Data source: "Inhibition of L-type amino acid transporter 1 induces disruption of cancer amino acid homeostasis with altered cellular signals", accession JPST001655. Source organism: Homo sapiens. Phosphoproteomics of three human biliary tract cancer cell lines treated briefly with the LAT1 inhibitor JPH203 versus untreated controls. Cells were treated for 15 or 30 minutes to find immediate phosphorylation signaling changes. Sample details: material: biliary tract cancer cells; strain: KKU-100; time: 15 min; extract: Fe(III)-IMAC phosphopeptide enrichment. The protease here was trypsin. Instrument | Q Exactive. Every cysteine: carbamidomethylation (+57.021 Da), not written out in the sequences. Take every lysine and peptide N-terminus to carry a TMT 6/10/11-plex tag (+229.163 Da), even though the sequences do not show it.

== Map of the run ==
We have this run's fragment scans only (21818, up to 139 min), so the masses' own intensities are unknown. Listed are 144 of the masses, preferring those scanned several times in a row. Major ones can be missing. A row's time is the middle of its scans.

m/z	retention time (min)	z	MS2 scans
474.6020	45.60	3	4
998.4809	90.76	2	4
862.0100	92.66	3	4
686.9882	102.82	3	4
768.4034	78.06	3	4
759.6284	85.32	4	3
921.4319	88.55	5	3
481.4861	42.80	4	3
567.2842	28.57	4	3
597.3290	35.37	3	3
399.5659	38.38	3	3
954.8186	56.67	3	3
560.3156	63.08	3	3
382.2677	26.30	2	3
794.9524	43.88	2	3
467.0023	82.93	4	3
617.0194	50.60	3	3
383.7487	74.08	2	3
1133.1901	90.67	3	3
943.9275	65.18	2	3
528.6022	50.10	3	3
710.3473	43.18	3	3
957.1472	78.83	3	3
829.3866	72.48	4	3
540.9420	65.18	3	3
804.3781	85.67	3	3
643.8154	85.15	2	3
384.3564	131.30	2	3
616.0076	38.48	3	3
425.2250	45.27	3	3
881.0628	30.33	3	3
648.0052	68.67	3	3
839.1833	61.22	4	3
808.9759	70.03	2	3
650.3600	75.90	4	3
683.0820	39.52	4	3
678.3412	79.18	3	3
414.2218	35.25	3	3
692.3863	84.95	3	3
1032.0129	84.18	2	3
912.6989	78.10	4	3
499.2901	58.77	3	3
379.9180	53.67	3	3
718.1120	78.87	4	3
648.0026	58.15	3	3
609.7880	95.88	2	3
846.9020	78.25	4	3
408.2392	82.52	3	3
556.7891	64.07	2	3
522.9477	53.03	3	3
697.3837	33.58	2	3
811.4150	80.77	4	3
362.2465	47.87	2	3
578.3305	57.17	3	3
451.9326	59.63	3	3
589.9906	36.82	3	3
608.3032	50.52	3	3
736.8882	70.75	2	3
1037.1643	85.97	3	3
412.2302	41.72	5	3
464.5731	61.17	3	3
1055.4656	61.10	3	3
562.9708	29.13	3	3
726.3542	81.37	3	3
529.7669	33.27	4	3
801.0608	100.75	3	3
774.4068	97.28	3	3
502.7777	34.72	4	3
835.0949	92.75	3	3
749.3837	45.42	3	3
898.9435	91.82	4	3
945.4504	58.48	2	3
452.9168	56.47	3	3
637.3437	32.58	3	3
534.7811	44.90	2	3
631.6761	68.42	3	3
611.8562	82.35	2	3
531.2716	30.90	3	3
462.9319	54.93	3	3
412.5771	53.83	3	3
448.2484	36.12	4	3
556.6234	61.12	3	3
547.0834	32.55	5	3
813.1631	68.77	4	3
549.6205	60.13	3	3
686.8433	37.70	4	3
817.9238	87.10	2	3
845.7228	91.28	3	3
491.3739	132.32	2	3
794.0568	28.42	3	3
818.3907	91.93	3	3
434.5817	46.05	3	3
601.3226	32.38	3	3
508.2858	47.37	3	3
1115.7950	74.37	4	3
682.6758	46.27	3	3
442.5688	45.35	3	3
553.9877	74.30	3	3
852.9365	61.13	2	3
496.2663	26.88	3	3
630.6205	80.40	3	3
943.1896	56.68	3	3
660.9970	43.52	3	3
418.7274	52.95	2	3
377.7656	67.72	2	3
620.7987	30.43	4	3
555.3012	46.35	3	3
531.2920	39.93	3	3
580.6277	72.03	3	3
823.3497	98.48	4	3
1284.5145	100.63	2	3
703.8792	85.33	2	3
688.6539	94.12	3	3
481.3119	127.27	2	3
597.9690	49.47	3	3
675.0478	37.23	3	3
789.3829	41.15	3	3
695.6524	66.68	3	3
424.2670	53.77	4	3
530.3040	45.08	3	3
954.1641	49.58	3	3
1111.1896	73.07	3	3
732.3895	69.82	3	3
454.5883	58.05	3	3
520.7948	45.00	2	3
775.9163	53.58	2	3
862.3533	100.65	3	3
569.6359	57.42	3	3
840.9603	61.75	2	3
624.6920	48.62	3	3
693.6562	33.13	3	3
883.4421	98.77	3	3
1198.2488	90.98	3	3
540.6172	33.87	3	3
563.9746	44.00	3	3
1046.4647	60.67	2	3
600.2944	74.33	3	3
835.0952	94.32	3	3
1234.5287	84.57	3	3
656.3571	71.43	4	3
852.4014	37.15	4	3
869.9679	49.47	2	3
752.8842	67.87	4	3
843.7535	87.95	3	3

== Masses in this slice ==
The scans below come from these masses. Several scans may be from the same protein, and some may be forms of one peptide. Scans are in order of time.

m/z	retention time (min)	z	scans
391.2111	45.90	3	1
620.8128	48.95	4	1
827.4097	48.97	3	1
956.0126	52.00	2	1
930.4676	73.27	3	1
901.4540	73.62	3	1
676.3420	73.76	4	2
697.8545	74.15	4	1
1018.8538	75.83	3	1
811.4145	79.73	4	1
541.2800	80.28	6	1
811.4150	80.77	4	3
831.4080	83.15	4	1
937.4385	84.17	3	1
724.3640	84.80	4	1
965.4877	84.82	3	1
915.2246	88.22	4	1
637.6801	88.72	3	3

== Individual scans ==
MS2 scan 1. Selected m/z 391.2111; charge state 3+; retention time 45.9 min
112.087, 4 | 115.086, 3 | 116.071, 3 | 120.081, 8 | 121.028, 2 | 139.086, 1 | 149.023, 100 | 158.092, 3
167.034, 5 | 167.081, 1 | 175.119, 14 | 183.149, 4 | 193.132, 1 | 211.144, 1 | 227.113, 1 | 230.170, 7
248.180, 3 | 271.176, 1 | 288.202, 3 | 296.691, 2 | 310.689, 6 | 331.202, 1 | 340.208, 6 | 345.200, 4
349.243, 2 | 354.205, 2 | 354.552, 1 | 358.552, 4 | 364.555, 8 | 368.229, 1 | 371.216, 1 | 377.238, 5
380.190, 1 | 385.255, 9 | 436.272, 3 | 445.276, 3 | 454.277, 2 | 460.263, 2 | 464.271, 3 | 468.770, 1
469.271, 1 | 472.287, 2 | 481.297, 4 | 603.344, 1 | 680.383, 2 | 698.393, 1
Assigned peaks:
y1: 175.119
y3: 385.255
imm. F: 120.081
cleaved tag: 230.170
b3(2+): 310.689
b1: 377.238
imm. R-NH3: 112.087
p-H3PO4(3+): 358.552
b4-H3PO4(2+): 345.200
a2: 436.272
y2: 288.202
b2: 464.271
y1-NH3: 158.092
a1: 349.243
y4-H3PO4: 454.277
y2-NH3: 271.176
b3-NH3: 603.344
y3-NH3: 368.229
y3(2+): 193.132
Rank 1: FSRS(+79.97)PIR
Probability correct: 0.99
Other possibilities: none

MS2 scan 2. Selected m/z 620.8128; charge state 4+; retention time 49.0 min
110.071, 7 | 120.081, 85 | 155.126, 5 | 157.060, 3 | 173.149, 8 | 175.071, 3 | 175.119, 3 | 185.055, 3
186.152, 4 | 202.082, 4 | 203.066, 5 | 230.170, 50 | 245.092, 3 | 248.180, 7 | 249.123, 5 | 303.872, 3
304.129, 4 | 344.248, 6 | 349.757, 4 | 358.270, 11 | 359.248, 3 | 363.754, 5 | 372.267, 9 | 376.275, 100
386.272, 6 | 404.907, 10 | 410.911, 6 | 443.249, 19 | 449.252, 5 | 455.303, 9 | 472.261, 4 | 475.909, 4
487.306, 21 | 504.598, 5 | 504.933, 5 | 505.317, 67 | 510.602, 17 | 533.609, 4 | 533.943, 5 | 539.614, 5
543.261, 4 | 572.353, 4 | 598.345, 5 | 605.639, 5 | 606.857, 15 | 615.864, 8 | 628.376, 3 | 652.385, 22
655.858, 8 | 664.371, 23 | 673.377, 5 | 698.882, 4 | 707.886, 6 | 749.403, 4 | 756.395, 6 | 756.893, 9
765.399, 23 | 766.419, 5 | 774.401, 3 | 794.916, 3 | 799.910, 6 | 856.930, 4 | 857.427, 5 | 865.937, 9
Assigned peaks:
y1: 376.275
imm. F: 120.081
y2: 505.317
cleaved tag: 230.170
b8-H3PO4(2+): 664.371
b10-H3PO4(2+): 765.399
y3: 652.385
y2-H2O: 487.306
b7-H3PO4(2+): 606.857
b2(2+): 372.267
b12-H3PO4(2+): 865.937
b4-H3PO4(2+): 455.303
b9-H3PO4(2+): 707.886
b1: 386.272
b2-NH3(2+): 363.754
internal SD: 203.066
y4-NH3: 749.403
b10(3+): 543.261
internal SN: 202.082
b8(3+): 475.909
y1-NH3: 359.248
internal SD-H2O: 185.055
internal SD-CO: 175.071
Rank 1: RKPS(+79.97)TSDDSDSNFEK
Probability correct: 0.80
Other possibilities: RKPSTS(+79.97)DDSDSNFEK (confidence 0.10); RKPST(+79.97)SDDSDSNFEK (confidence 0.05)
The doubt is over which residue is modified.

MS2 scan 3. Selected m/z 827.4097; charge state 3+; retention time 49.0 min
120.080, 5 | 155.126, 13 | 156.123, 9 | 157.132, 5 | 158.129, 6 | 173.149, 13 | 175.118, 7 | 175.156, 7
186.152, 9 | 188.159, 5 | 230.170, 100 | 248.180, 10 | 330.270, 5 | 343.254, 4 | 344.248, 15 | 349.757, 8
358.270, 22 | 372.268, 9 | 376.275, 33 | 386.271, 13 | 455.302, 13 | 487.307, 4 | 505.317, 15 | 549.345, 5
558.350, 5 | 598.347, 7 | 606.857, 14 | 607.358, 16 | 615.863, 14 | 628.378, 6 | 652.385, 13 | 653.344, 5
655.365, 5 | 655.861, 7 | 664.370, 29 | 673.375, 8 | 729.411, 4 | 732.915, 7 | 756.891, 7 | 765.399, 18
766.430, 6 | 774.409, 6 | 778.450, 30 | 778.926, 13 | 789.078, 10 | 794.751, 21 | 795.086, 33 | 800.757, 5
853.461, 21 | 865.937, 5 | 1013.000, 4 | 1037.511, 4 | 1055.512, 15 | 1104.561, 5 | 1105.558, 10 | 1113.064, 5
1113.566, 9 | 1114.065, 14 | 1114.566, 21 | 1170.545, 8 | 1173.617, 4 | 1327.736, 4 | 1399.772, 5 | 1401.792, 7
Assigned peaks:
cleaved tag: 230.170
p-H3PO4(3+) M+1: 795.086
y1: 376.275
b8-H3PO4(2+): 664.370
p-H3PO4(3+): 794.751
y5: 853.461
b10-H3PO4(2+): 765.399
b7-H3PO4(2+) M+1: 607.358
y7: 1055.512
y2: 505.317
b7-H3PO4(2+): 606.857
b4-H3PO4(2+): 455.302
y3: 652.385
b1: 386.271
b2(2+): 372.268
y8: 1170.545
y4: 766.430
b12-H3PO4(2+): 865.937
imm. F: 120.080
b6-H3PO4(2+): 549.345
y2-H2O: 487.307
b8-H3PO4: 1327.736
y7-H2O: 1037.511
Rank 1: RKPS(+79.97)TSDDSDSNFEK
Probability correct: 0.75
Other possibilities: RKPSTS(+79.97)DDSDSNFEK (confidence 0.10)
The doubt is over which residue is modified.

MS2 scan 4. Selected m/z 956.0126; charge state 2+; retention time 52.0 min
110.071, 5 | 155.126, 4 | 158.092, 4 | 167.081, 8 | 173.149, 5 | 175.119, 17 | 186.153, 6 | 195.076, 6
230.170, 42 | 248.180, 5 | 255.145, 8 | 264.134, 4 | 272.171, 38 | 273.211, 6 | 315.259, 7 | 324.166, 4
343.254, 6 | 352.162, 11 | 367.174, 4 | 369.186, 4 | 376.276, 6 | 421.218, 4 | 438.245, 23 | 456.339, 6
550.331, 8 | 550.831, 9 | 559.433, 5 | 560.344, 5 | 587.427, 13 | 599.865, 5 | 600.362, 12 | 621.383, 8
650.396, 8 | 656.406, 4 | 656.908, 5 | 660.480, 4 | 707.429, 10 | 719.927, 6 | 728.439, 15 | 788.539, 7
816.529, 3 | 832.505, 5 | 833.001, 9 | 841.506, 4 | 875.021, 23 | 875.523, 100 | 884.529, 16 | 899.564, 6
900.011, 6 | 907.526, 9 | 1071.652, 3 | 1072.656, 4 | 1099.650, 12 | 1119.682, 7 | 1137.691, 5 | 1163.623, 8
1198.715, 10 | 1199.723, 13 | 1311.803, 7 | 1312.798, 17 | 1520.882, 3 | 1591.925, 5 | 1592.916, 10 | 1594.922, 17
Assigned peaks:
cleaved tag: 230.170
y2: 272.171
y4-H3PO4: 438.245
y1: 175.119
b7-CH4SO M+1: 1199.723
b1: 587.427
b6-CH4SO: 1099.650
b7-CH4SO: 1198.715
y6-H3PO4: 650.396
y2-NH3: 255.145
a3: 788.539
b8-CH4SO: 1311.803
a1: 559.433
y1-NH3: 158.092
a2: 660.480
b3: 816.529
Rank 1: KTQM(+15.99)AEVLPS(+79.97)PR
Probability correct: 0.99
Other possibilities: none

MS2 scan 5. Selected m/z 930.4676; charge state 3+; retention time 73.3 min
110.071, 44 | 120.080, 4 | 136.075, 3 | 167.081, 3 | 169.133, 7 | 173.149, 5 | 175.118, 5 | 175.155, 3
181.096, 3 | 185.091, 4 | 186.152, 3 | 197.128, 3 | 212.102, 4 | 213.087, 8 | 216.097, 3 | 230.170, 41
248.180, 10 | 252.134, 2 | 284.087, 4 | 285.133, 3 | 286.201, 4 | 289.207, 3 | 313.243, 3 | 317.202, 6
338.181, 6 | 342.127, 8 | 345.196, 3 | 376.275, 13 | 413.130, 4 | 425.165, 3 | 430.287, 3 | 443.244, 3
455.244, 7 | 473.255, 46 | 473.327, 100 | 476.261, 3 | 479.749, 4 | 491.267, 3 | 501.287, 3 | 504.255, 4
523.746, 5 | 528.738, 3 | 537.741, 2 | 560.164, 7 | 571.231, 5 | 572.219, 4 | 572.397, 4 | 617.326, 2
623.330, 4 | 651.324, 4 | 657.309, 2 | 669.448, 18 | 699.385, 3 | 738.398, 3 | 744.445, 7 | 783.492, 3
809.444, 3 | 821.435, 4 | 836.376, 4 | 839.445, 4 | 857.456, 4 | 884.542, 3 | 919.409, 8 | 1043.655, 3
Assigned peaks:
y2: 473.327
b3-H3PO4: 473.255
imm. H: 110.071
cleaved tag: 230.170
y4: 669.448
y1: 376.275
internal PDE: 342.127
internal PD: 213.087
b7-H2O: 919.409
internal PV-CO: 169.133
b1: 317.202
b3: 571.231
internal PDETE: 572.219
internal PPATH: 504.255
imm. F: 120.080
y3: 572.397
internal PPATHF: 651.324
b6: 836.376
internal PD-CO: 185.091
b7-H3PO4: 839.445
internal NP: 212.102
internal TN: 216.097
internal PV: 197.128
b8-H2O(2+): 528.738
internal HF: 285.133
y5: 783.492
b6-H3PO4: 738.398
a1: 289.207
y6: 884.542
b8(2+): 537.741
Rank 1: SSS(+79.97)PPATHFPDETEITNPVPK
Probability correct: 0.85
Other possibilities: SS(+79.97)SPPATHFPDETEITNPVPK (confidence 0.10)
The doubt is over which residue is modified.

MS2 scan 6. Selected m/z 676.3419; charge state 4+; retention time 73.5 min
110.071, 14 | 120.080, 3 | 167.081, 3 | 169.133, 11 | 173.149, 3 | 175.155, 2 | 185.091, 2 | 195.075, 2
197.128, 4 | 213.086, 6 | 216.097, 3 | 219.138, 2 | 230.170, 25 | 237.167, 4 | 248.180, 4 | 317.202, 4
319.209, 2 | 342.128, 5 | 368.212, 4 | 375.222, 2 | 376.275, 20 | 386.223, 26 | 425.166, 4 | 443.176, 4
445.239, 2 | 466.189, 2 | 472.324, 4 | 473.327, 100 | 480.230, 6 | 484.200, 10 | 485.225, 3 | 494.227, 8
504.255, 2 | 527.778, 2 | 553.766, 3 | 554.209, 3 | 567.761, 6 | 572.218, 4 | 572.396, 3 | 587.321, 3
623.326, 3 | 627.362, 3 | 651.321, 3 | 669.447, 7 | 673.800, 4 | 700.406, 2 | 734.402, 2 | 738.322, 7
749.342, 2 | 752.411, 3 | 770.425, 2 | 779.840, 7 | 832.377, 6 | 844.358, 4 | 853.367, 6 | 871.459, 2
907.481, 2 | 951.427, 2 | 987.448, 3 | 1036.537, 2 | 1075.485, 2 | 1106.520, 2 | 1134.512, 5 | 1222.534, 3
Relative to scan 5, this peptide measures about 87.04 Da lighter. The peaks in common include scan 5's b1, y1, y2, y3 and y4. Shifted by that mass, divided by the ion's charge: scan 5's b3 to 484.200 (b2 here), b6 to 749.342 (b5 here), b8(2+) to 494.227 (b7(2+) here).
Assigned peaks:
y2: 473.327
b2-H3PO4: 386.223
cleaved tag: 230.170
y1: 376.275
imm. H: 110.071
internal PV-CO: 169.133
b2: 484.200
b7(2+): 494.227
b11(2+): 738.322
y4: 669.447
b12-H2O(2+): 779.840
internal PD: 213.086
b6-H2O: 832.377
b13(2+): 853.367
b8(2+): 567.761
internal PDE: 342.128
b8: 1134.512
internal PV: 197.128
y2(2+): 237.167
b10(2+): 673.800
b1: 317.202
b13-H2O(2+): 844.358
internal PDET: 443.176
internal PDETE: 572.218
internal TN: 216.097
imm. F: 120.080
b7-H2O(2+): 485.225
b6-H3PO4: 752.411
internal PPATHF: 651.321
b7: 987.448
y3: 572.396
b5: 749.342
a8: 1106.520
b7-H3PO4(2+): 445.239
internal PD-CO: 185.091
internal PPATH: 504.255
b8-H3PO4: 1036.537
b15-H2O(2+): 951.427
b2-H2O: 466.189
Rank 1: SS(+79.97)PPATHFPDETEITNPVPK
Probability correct: 0.98
Other possibilities: none

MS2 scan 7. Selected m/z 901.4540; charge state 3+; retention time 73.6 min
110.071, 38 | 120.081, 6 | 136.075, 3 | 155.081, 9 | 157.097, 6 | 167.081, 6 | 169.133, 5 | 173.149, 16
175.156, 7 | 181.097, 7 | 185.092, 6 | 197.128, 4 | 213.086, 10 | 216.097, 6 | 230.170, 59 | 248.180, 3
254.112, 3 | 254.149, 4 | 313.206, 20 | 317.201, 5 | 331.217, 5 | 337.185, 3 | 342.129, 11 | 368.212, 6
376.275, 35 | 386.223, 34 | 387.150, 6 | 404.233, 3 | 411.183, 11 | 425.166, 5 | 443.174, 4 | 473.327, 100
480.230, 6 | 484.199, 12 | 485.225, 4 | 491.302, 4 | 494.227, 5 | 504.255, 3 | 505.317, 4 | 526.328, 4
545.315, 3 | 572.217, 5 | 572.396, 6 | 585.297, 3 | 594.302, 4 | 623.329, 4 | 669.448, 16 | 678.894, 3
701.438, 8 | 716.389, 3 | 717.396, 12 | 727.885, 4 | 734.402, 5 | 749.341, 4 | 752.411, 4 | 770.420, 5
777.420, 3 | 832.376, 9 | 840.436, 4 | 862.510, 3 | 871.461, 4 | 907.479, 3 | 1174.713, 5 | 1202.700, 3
The same neutral mass as scan 6, at another charge and at about the same time. The peaks in common include that scan's b1, b2, b5, b7(2+), y1, y2, y3 and y4.
Assigned peaks:
y2: 473.327
cleaved tag: 230.170
imm. H: 110.071
y1: 376.275
b2-H3PO4: 386.223
y4: 669.448
b2: 484.199
internal PDE: 342.129
internal PD: 213.086
b6-H2O: 832.376
imm. F: 120.081
internal TN: 216.097
internal PD-CO: 185.092
y3: 572.396
internal PV-CO: 169.133
b7(2+): 494.227
internal PDETE: 572.217
b1: 317.201
internal PDET: 443.174
b6-H3PO4: 752.411
y11-NH3(2+): 727.885
b7-H2O(2+): 485.225
internal PV: 197.128
b5: 749.341
internal PPATH: 504.255
Rank 1: SS(+79.97)PPATHFPDETEITNPVPK
Probability correct: 0.70
Other possibilities: SSPPATHFPDETEIT(+79.97)NPVPK (confidence 0.20)
The doubt is over which residue is modified.

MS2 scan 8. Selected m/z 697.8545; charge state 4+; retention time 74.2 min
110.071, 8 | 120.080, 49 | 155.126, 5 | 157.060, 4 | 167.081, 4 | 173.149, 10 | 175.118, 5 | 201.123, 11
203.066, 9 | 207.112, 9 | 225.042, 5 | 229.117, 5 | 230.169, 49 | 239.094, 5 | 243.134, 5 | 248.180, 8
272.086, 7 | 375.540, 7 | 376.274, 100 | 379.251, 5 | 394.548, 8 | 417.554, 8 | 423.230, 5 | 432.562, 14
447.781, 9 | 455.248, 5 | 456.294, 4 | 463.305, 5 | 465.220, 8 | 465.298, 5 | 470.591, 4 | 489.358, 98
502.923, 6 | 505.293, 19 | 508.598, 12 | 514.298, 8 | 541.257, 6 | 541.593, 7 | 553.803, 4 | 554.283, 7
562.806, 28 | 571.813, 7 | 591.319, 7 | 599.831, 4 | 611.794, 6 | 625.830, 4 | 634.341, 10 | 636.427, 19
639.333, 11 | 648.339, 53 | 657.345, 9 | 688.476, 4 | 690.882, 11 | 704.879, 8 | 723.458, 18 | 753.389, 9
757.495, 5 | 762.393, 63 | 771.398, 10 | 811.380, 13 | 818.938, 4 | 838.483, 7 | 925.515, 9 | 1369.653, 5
Assigned peaks:
y1: 376.274
y2: 489.358
b10-H3PO4(2+): 762.393
b8-H3PO4(2+): 648.339
imm. F: 120.080
cleaved tag: 230.169
b6-H3PO4(2+): 562.806
b5-H3PO4(2+): 505.293
y3: 636.427
y4: 723.458
b10(2+): 811.380
internal ID-CO: 201.123
b4-H3PO4(2+): 447.781
internal SD: 203.066
y6: 925.515
b9-H3PO4(2+): 704.879
b8(3+): 465.220
imm. H: 110.071
b5(2+): 554.283
b7-H3PO4(2+): 591.319
b10(3+) M+1: 541.593
y5: 838.483
b6(2+): 611.794
b10(3+): 541.257
b3-H3PO4: 757.495
b3-H3PO4(2+): 379.251
internal LE: 243.134
internal ID: 229.117
b11-H3PO4(2+): 818.938
b2: 688.476
Rank 1: TKS(+79.97)HDDGNIDLESDSFLK
Probability correct: 0.80
Other possibilities: T(+79.97)KSHDDGNIDLESDSFLK (confidence 0.20)
The doubt is over which residue is modified.

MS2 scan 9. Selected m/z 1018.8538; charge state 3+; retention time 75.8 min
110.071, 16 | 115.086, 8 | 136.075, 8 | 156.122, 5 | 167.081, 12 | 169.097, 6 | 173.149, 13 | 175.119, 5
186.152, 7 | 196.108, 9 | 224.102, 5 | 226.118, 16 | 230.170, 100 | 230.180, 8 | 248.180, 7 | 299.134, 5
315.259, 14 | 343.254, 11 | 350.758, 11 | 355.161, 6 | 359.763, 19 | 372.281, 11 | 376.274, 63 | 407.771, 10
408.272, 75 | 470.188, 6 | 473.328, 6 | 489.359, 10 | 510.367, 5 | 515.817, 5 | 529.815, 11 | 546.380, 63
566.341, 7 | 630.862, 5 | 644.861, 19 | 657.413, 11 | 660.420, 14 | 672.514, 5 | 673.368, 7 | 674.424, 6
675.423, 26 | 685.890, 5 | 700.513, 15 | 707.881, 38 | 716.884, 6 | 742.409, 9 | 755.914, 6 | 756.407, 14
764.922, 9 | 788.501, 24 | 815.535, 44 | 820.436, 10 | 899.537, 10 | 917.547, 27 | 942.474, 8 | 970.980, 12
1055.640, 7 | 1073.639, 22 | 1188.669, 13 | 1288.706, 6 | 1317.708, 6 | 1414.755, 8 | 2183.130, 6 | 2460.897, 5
Assigned peaks:
cleaved tag: 230.170
b3(2+): 408.272
y3: 546.380
y1: 376.274
b3: 815.535
b9-H3PO4(2+): 707.881
y6: 917.547
y4: 675.423
y5: 788.501
y8: 1073.639
internal PQ: 226.118
b2: 700.513
a1: 315.259
b10-H3PO4(2+): 756.407
y9: 1188.669
b14-H3PO4(2+): 970.980
b2(2+): 350.758
y4-H2O: 657.413
b5(2+): 529.815
b1: 343.254
y2: 489.359
y6-H2O: 899.537
b11-H3PO4(2+): 820.436
b9-H3PO4: 1414.755
b13-H3PO4(2+): 942.474
y8-H2O: 1055.640
y10: 1317.708
internal PQE: 355.161
internal PQED: 470.188
a2: 672.514
Rank 1: IKN(+0.98)ENT(+79.97)EGSPQEDGVELEGLK
Probability correct: 0.90
Other possibilities: none

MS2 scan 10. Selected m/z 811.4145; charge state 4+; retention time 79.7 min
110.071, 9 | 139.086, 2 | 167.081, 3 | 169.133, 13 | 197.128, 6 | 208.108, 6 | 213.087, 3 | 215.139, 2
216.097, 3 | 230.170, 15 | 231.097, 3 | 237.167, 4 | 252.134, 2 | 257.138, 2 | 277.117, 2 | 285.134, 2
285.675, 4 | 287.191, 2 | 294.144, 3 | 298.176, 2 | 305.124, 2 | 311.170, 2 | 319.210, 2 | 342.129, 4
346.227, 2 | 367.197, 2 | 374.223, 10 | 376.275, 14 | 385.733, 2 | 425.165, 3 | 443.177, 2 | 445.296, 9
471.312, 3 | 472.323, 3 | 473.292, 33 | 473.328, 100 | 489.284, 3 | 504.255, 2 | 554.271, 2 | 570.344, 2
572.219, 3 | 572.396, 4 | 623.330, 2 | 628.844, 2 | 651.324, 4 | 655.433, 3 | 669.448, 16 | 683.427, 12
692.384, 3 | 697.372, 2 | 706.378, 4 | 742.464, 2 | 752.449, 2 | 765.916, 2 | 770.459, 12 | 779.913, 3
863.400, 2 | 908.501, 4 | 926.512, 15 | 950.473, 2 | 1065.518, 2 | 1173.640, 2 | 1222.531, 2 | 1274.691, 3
Relative to scan 5, the neutral mass is about 453.25 Da heavier. Shared peaks include that scan's y1, y2, y3 and y4. Shifted by that mass: that scan's b1 to 770.459 (b6 here).
Assigned peaks:
y2: 473.328
b3: 473.292
y4: 669.448
b8-H3PO4: 926.512
cleaved tag: 230.170
y1: 376.275
internal VP-CO: 169.133
b5: 683.427
b6: 770.459
b2: 374.223
imm. H: 110.071
a3: 445.296
internal VP: 197.128
y2(2+): 237.167
internal PDE: 342.129
y3: 572.396
internal PPATHF: 651.324
internal PD: 213.087
a5: 655.433
internal TN: 216.097
internal PDETE: 572.219
internal ET: 231.097
internal IT: 215.139
b6-H2O: 752.449
internal PPATH: 504.255
internal HF: 285.134
internal PLS: 298.176
a6: 742.464
internal PATHF: 554.271
b4: 570.344
a2: 346.227
internal HF-CO: 257.138
internal NPV: 311.170
b1: 287.191
internal PPAT: 367.197
internal PDET: 443.177
Rank 1: GSVPLSSS(+79.97)PPATHFPDETEITNPVPK
Probability correct: 0.60
Other possibilities: GSVPLSS(+79.97)SPPATHFPDETEITNPVPK (confidence 0.10); GSVPLSSSPPATHFPDETEIT(+79.97)NPVPK (confidence 0.05); GSVPLSSSPPATHFPDET(+79.97)EITNPVPK (confidence 0.05)
The doubt is over which residue is modified.

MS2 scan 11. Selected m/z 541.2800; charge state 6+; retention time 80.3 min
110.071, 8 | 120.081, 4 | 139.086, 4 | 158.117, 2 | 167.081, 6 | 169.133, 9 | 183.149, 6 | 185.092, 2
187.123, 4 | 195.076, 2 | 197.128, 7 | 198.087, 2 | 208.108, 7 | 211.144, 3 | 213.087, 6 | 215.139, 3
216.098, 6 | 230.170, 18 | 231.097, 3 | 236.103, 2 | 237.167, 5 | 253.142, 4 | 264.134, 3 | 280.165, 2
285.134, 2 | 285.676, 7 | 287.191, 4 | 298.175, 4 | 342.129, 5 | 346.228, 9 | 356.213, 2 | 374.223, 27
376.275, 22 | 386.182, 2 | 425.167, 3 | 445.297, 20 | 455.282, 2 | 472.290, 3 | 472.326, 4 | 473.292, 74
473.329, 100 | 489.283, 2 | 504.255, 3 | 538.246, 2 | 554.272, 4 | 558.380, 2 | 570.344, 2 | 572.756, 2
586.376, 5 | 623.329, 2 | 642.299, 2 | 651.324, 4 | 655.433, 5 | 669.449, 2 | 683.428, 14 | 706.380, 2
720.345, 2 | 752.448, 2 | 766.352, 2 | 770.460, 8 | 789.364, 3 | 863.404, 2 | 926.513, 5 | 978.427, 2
Against scan 5, this peptide measures about 453.26 Da heavier. Shared peaks include scan 5's y1, y2 and y4. Shifted by that mass: that scan's b1 to 770.460 (b6 here).
Assigned peaks:
y2: 473.329
b3: 473.292
b2: 374.223
y1: 376.275
a3: 445.297
cleaved tag: 230.170
b5: 683.428
internal VP-CO: 169.133
a2: 346.228
b6: 770.460
imm. H: 110.071
internal VP: 197.128
internal PL-CO: 183.149
internal PD: 213.087
internal TN: 216.098
b8-H3PO4: 926.513
y2(2+): 237.167
a5: 655.433
internal PDE: 342.129
b1: 287.191
internal PPATHF: 651.324
internal PATHF: 554.272
internal PLS: 298.175
imm. F: 120.081
internal PL: 211.144
internal IT: 215.139
internal PPATH: 504.255
internal ET: 231.097
internal HF: 285.134
b3-H2O: 455.282
b2-H2O: 356.213
y4: 669.449
b6-H2O: 752.448
internal PLS-H2O: 280.165
internal THF: 386.182
b4: 570.344
internal TN-H2O: 198.087
internal PD-CO: 185.092
Rank 1: GSVPLSSS(+79.97)PPATHFPDETEITNPVPK
Probability correct: 0.60
Other possibilities: GSVPLSS(+79.97)SPPATHFPDETEITNPVPK (confidence 0.10); GSVPLSSSPPATHFPDETEIT(+79.97)NPVPK (confidence 0.10)
The doubt is over which residue is modified.

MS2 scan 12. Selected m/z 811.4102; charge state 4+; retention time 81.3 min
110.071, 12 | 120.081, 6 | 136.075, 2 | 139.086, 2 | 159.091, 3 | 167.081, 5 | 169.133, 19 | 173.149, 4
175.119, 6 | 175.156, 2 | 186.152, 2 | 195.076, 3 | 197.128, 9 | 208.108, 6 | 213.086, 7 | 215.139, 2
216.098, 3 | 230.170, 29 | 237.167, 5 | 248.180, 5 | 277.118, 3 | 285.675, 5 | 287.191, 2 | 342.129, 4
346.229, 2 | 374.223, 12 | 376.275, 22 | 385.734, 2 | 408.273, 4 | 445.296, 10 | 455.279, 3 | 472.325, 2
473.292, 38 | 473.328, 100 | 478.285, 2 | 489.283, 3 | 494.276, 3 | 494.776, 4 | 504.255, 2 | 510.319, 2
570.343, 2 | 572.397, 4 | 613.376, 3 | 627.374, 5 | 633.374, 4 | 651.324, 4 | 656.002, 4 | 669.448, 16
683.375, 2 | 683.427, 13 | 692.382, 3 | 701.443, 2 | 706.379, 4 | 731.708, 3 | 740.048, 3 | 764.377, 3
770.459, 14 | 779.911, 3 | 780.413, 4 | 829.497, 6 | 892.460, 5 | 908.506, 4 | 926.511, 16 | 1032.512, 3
Relative to scan 5, this peptide measures about 453.23 Da heavier. Recurring here: that scan's y1, y2, y3 and y4.
Assigned peaks:
y2: 473.328
b3: 473.292
cleaved tag: 230.170
y1: 376.275
internal VP-CO: 169.133
b8-H3PO4: 926.511
y4: 669.448
b6: 770.459
b5: 683.427
imm. H: 110.071
b2: 374.223
a3: 445.296
internal VP: 197.128
internal PD: 213.086
imm. F: 120.081
y2(2+): 237.167
internal PPATHF: 651.324
internal PDE: 342.129
y3: 572.397
internal TN: 216.098
b13(2+): 764.377
b3-H2O: 455.279
b4: 570.343
internal IT: 215.139
internal PPATH: 504.255
b1: 287.191
a2: 346.229
Rank 1: GSVPLSSS(+79.97)PPATHFPDETEITNPVPK
Probability correct: 0.65
Other possibilities: GSVPLSS(+79.97)SPPATHFPDETEITNPVPK (confidence 0.10)
The doubt is over which residue is modified.

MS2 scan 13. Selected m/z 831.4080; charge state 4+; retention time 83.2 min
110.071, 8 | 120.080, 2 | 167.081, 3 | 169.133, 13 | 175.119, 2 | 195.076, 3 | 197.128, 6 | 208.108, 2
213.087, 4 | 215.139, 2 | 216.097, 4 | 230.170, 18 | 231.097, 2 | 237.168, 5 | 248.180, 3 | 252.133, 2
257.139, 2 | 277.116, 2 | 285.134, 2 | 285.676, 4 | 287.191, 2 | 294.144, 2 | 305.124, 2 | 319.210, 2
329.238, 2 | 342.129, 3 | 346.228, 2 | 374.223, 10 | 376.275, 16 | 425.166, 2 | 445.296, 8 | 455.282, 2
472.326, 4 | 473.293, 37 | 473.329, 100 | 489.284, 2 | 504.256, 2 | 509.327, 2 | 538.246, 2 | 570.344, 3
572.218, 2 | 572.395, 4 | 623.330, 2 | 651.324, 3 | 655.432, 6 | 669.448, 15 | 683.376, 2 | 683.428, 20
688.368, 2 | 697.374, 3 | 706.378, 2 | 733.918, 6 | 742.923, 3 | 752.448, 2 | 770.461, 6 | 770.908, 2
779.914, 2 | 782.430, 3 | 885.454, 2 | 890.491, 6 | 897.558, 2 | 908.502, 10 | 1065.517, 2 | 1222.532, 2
Assigned peaks:
y2: 473.329
b3: 473.293
b5: 683.428
cleaved tag: 230.170
y1: 376.275
y4: 669.448
internal VP-CO: 169.133
b2: 374.223
a3: 445.296
imm. H: 110.071
b6: 770.461
internal VP: 197.128
a5: 655.432
y2(2+): 237.168
internal PD: 213.087
y3: 572.395
b4: 570.344
internal PDE: 342.129
internal PPATHF: 651.324
a2: 346.228
internal PPATH: 504.256
b6-H2O: 752.448
internal PDETE: 572.218
b3-H2O: 455.282
internal HF: 285.134
internal HF-CO: 257.139
internal ET: 231.097
b1: 287.191
imm. F: 120.080
Rank 1: GSVPLSSS(+79.97)PPATHFPDETEIT(+79.97)NPVPK
Probability correct: 0.25
Other possibilities: GSVPLSS(+79.97)S(+79.97)PPATHFPDETEITNPVPK (confidence 0.20); GSVPLSSS(+79.97)PPATHFPDET(+79.97)EITNPVPK (confidence 0.15); GSVPLSSS(+79.97)PPAT(+79.97)HFPDETEITNPVPK (confidence 0.10)
The doubt is over which residue is modified.

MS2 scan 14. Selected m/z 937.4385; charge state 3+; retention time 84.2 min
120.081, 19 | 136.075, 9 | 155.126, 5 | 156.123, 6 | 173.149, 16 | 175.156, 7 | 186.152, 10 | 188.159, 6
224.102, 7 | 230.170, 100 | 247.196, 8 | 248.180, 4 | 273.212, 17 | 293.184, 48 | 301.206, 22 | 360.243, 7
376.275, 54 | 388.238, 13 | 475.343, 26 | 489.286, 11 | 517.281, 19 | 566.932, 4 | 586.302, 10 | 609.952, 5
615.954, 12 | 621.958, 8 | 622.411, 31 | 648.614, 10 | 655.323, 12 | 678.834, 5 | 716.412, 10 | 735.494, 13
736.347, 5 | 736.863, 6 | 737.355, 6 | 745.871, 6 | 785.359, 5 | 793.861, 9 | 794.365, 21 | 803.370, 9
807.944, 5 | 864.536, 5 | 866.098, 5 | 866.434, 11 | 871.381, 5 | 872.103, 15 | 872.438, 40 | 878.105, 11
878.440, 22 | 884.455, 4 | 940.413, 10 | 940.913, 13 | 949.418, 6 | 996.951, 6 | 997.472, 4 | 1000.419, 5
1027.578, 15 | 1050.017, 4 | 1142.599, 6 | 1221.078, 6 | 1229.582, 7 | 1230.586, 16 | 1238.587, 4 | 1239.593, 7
Assigned peaks:
cleaved tag: 230.170
y1: 376.275
y3: 622.411
y2: 475.343
b1: 301.206
imm. F: 120.081
b3: 517.281
a1: 273.212
y4: 735.494
b2: 388.238
a3: 489.286
b4-H3PO4: 586.302
imm. Y: 136.075
a2: 360.243
b10-H3PO4(2+): 745.871
y5: 864.536
Rank 1: ASES(+79.97)SSEEKDDY(+79.97)EIFVK
Probability correct: 0.50
Other possibilities: ASESS(+79.97)SEEKDDY(+79.97)EIFVK (confidence 0.25); ASESSS(+79.97)EEKDDY(+79.97)EIFVK (confidence 0.15)
The doubt is over which residue is modified.

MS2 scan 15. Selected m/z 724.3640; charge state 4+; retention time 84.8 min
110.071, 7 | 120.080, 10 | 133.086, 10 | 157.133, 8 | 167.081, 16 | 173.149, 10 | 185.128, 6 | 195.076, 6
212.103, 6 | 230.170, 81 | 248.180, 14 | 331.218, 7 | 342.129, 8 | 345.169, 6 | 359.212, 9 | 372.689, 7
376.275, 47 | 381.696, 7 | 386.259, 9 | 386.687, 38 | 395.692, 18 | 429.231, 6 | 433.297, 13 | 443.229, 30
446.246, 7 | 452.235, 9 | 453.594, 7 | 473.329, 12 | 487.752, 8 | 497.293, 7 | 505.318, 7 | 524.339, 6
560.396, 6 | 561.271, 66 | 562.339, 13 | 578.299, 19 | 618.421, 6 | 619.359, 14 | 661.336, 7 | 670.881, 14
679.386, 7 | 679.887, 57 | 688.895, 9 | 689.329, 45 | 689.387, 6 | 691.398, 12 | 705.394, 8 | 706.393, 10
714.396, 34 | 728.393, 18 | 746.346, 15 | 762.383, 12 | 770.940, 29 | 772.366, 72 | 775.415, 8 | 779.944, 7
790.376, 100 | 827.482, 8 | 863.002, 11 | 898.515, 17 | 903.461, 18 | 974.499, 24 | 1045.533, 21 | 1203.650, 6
Assigned peaks:
b5: 790.376
cleaved tag: 230.170
b5-H2O: 772.366
b3: 561.271
y9-H3PO4(2+): 679.887
y1: 376.275
b4: 689.329
b7: 974.499
b8: 1045.533
b6: 903.461
y4: 619.359
y3: 562.339
a5: 762.383
y5: 706.393
b1: 359.212
y6-H3PO4: 775.415
internal LA-CO: 157.133
a1: 331.218
a4: 661.336
y2: 505.318
b2: 446.246
internal LA: 185.128
Rank 1: ESDQTLAALLS(+79.97)PKES(+79.97)SGGEK
Probability correct: 0.95
Other possibilities: none

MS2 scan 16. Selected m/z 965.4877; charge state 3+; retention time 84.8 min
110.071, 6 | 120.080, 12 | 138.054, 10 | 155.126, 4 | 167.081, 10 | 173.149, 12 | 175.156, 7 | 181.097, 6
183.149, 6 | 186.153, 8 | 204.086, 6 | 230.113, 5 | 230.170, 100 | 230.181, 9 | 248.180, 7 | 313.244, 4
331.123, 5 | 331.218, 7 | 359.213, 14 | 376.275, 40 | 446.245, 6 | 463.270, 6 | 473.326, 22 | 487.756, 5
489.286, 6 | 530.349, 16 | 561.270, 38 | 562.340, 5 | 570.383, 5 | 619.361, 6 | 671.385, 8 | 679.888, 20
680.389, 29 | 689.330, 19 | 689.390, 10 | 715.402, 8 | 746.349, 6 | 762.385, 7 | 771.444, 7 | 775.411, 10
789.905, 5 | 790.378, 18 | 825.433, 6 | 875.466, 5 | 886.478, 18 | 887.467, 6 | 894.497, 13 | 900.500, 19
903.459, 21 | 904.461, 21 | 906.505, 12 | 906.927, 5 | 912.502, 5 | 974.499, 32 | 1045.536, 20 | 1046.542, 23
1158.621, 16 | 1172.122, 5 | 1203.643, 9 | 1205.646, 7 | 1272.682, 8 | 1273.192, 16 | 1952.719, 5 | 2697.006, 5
Assigned peaks:
cleaved tag: 230.170
y1: 376.275
b3: 561.270
b7: 974.499
y9-H3PO4(2+) M+1: 680.389
b15-NH3(2+): 1046.542
y7-H3PO4: 904.461
b6: 903.459
y9-H3PO4(2+): 679.888
b8: 1045.536
b4: 689.330
b5: 790.378
b9: 1158.621
b1: 359.213
y6-H3PO4: 775.411
a5: 762.385
a1: 331.218
b2: 446.245
y4: 619.361
y3: 562.340
a6: 875.466
internal SDQ: 331.123
Rank 1: ESDQTLAALLS(+79.97)PKESS(+79.97)GGEK
Probability correct: 0.50
Other possibilities: ESDQTLAALLS(+79.97)PKES(+79.97)SGGEK (confidence 0.50)
The doubt is over which residue is modified.

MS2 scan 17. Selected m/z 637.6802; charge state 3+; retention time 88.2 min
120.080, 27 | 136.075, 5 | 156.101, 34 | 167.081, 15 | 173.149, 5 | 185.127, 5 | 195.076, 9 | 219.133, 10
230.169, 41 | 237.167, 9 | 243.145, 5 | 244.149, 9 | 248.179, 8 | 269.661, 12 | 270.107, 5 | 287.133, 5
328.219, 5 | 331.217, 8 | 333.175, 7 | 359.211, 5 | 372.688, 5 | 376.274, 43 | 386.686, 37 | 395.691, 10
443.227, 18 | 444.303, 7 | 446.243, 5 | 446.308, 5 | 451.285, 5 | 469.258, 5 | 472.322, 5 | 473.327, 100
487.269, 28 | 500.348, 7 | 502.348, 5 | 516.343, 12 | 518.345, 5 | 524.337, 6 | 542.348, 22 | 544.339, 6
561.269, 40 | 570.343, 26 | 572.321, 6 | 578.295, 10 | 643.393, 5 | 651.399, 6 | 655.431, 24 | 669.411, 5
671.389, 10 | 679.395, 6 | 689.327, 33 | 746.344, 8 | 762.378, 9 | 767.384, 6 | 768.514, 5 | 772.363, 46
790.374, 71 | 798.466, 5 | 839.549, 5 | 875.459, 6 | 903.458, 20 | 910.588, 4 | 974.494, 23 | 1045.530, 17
Relative to scan 15, the neutral mass is about 983.41 Da lighter. The peaks in common include that scan's b2, b3, b4, b5, b6, b7, b8 and y1.
Assigned peaks:
y2: 473.327
b5: 790.374
b5-H2O: 772.363
y1: 376.274
cleaved tag: 230.169
b3: 561.269
b4: 689.327
y4-H3PO4: 655.431
b7: 974.494
y3-H3PO4: 542.348
b6: 903.458
b8: 1045.530
a5: 762.378
y2(2+): 237.167
a1: 331.217
a6: 875.459
y6-H3PO4: 839.549
b2: 446.243
b1: 359.211
y4-H3PO4(2+): 328.219
y5-H3PO4: 768.514
internal LA: 185.127
y7-H3PO4: 910.588
Rank 1: ESDQTLAALLS(+79.97)PK
Probability correct: 0.99
Other possibilities: none

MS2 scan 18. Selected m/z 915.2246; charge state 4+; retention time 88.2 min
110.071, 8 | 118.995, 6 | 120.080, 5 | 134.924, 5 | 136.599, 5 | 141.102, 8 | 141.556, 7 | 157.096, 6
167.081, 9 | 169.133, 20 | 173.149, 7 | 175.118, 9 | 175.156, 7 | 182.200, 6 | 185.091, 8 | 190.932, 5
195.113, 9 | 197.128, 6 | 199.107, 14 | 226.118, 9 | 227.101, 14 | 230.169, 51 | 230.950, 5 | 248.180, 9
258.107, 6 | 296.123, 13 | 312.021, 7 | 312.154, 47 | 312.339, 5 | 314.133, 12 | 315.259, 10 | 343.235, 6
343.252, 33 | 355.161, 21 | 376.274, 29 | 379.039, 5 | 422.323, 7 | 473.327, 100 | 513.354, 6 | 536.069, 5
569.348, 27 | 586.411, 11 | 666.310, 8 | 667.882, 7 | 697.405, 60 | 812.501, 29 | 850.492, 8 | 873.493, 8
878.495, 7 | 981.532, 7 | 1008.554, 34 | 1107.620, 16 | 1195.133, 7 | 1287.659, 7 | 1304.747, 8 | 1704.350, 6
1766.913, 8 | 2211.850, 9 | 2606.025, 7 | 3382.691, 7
Assigned peaks:
y2: 473.327
b4: 697.405
cleaved tag: 230.169
internal PVD: 312.154
b7: 1008.554
b1: 343.252
y1: 376.274
y5: 812.501
b3: 569.348
internal PEQ: 355.161
internal PV-CO: 169.133
b8: 1107.620
internal PE-CO: 199.107
internal PE: 227.101
y3: 586.411
a1: 315.259
internal QP: 226.118
internal PEQPVD: 666.310
internal PV: 197.128
internal EQ: 258.107
Rank 1: LPEQPVDVPS(+79.97)EIADSSM(+15.99)TRPQELPELPK as its M+1 isotope
Probability correct: 0.25
Other possibilities: LPEQPVDVPSEIADS(+79.97)SM(+15.99)TRPQELPELPK as its M+1 isotope (confidence 0.25); LPEQPVDVPSEIADSS(+79.97)M(+15.99)TRPQELPELPK as its M+1 isotope (confidence 0.20); LPEQPVDVPSEIADSSM(+15.99)T(+79.97)RPQELPELPK as its M+1 isotope (confidence 0.15)
The doubt is over which residue is modified.

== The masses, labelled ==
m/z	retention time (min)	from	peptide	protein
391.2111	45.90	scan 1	FSRS(+79.97)PIR	SON
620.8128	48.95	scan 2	RKPS(+79.97)TSDDSDSNFEK (site uncertain)	TOP2A
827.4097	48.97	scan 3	RKPS(+79.97)TSDDSDSNFEK (site uncertain)	TOP2A
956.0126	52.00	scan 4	KTQM(+15.99)AEVLPS(+79.97)PR	TOP2A
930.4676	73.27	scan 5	SSS(+79.97)PPATHFPDETEITNPVPK (site uncertain)	TOP2A
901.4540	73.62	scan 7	SS(+79.97)PPATHFPDETEITNPVPK (site uncertain)	TOP2A
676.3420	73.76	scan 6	SS(+79.97)PPATHFPDETEITNPVPK	TOP2A
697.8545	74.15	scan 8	TKS(+79.97)HDDGNIDLESDSFLK (site uncertain)	SON
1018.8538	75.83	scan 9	IKN(+0.98)ENT(+79.97)EGSPQEDGVELEGLK	TOP2A
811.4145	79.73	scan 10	GSVPLSSS(+79.97)PPATHFPDETEITNPVPK (site uncertain)	TOP2A
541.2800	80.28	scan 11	GSVPLSSS(+79.97)PPATHFPDETEITNPVPK (uncertain)	TOP2A, if the peptide is right
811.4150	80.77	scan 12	GSVPLSSS(+79.97)PPATHFPDETEITNPVPK (uncertain)	TOP2A, if the peptide is right
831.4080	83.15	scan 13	GSVPLSSS(+79.97)PPATHFPDETEIT(+79.97)NPVPK (only a guess)	TOP2A, if the peptide is right
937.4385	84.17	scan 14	ASES(+79.97)SSEEKDDY(+79.97)EIFVK (site uncertain)	SON
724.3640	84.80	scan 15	ESDQTLAALLS(+79.97)PKES(+79.97)SGGEK	SON
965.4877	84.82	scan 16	ESDQTLAALLS(+79.97)PKESS(+79.97)GGEK (site uncertain)	SON
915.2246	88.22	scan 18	LPEQPVDVPS(+79.97)EIADSSM(+15.99)TRPQELPELPK as its M+1 isotope (site uncertain)	SON
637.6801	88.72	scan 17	ESDQTLAALLS(+79.97)PK	SON

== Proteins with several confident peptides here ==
- Scans 1, 8, 14, 15, 16, 17 and 18: 6 peptides of Protein SON (SON, P18583). These scans cover residues 140-157, 339-366, 1687-1706, 1779-1795 and 2028-2034 of its 2426 residues.
- Scans 2, 3, 4, 5, 6, 7, 9 and 10: 6 peptides of DNA topoisomerase 2-alpha (TOP2A, P11388). These scans cover residues 1204-1215, 1239-1259, 1386-1411 and 1466-1480 of its 1531 residues. Scans 11, 12 and 13 may belong here too.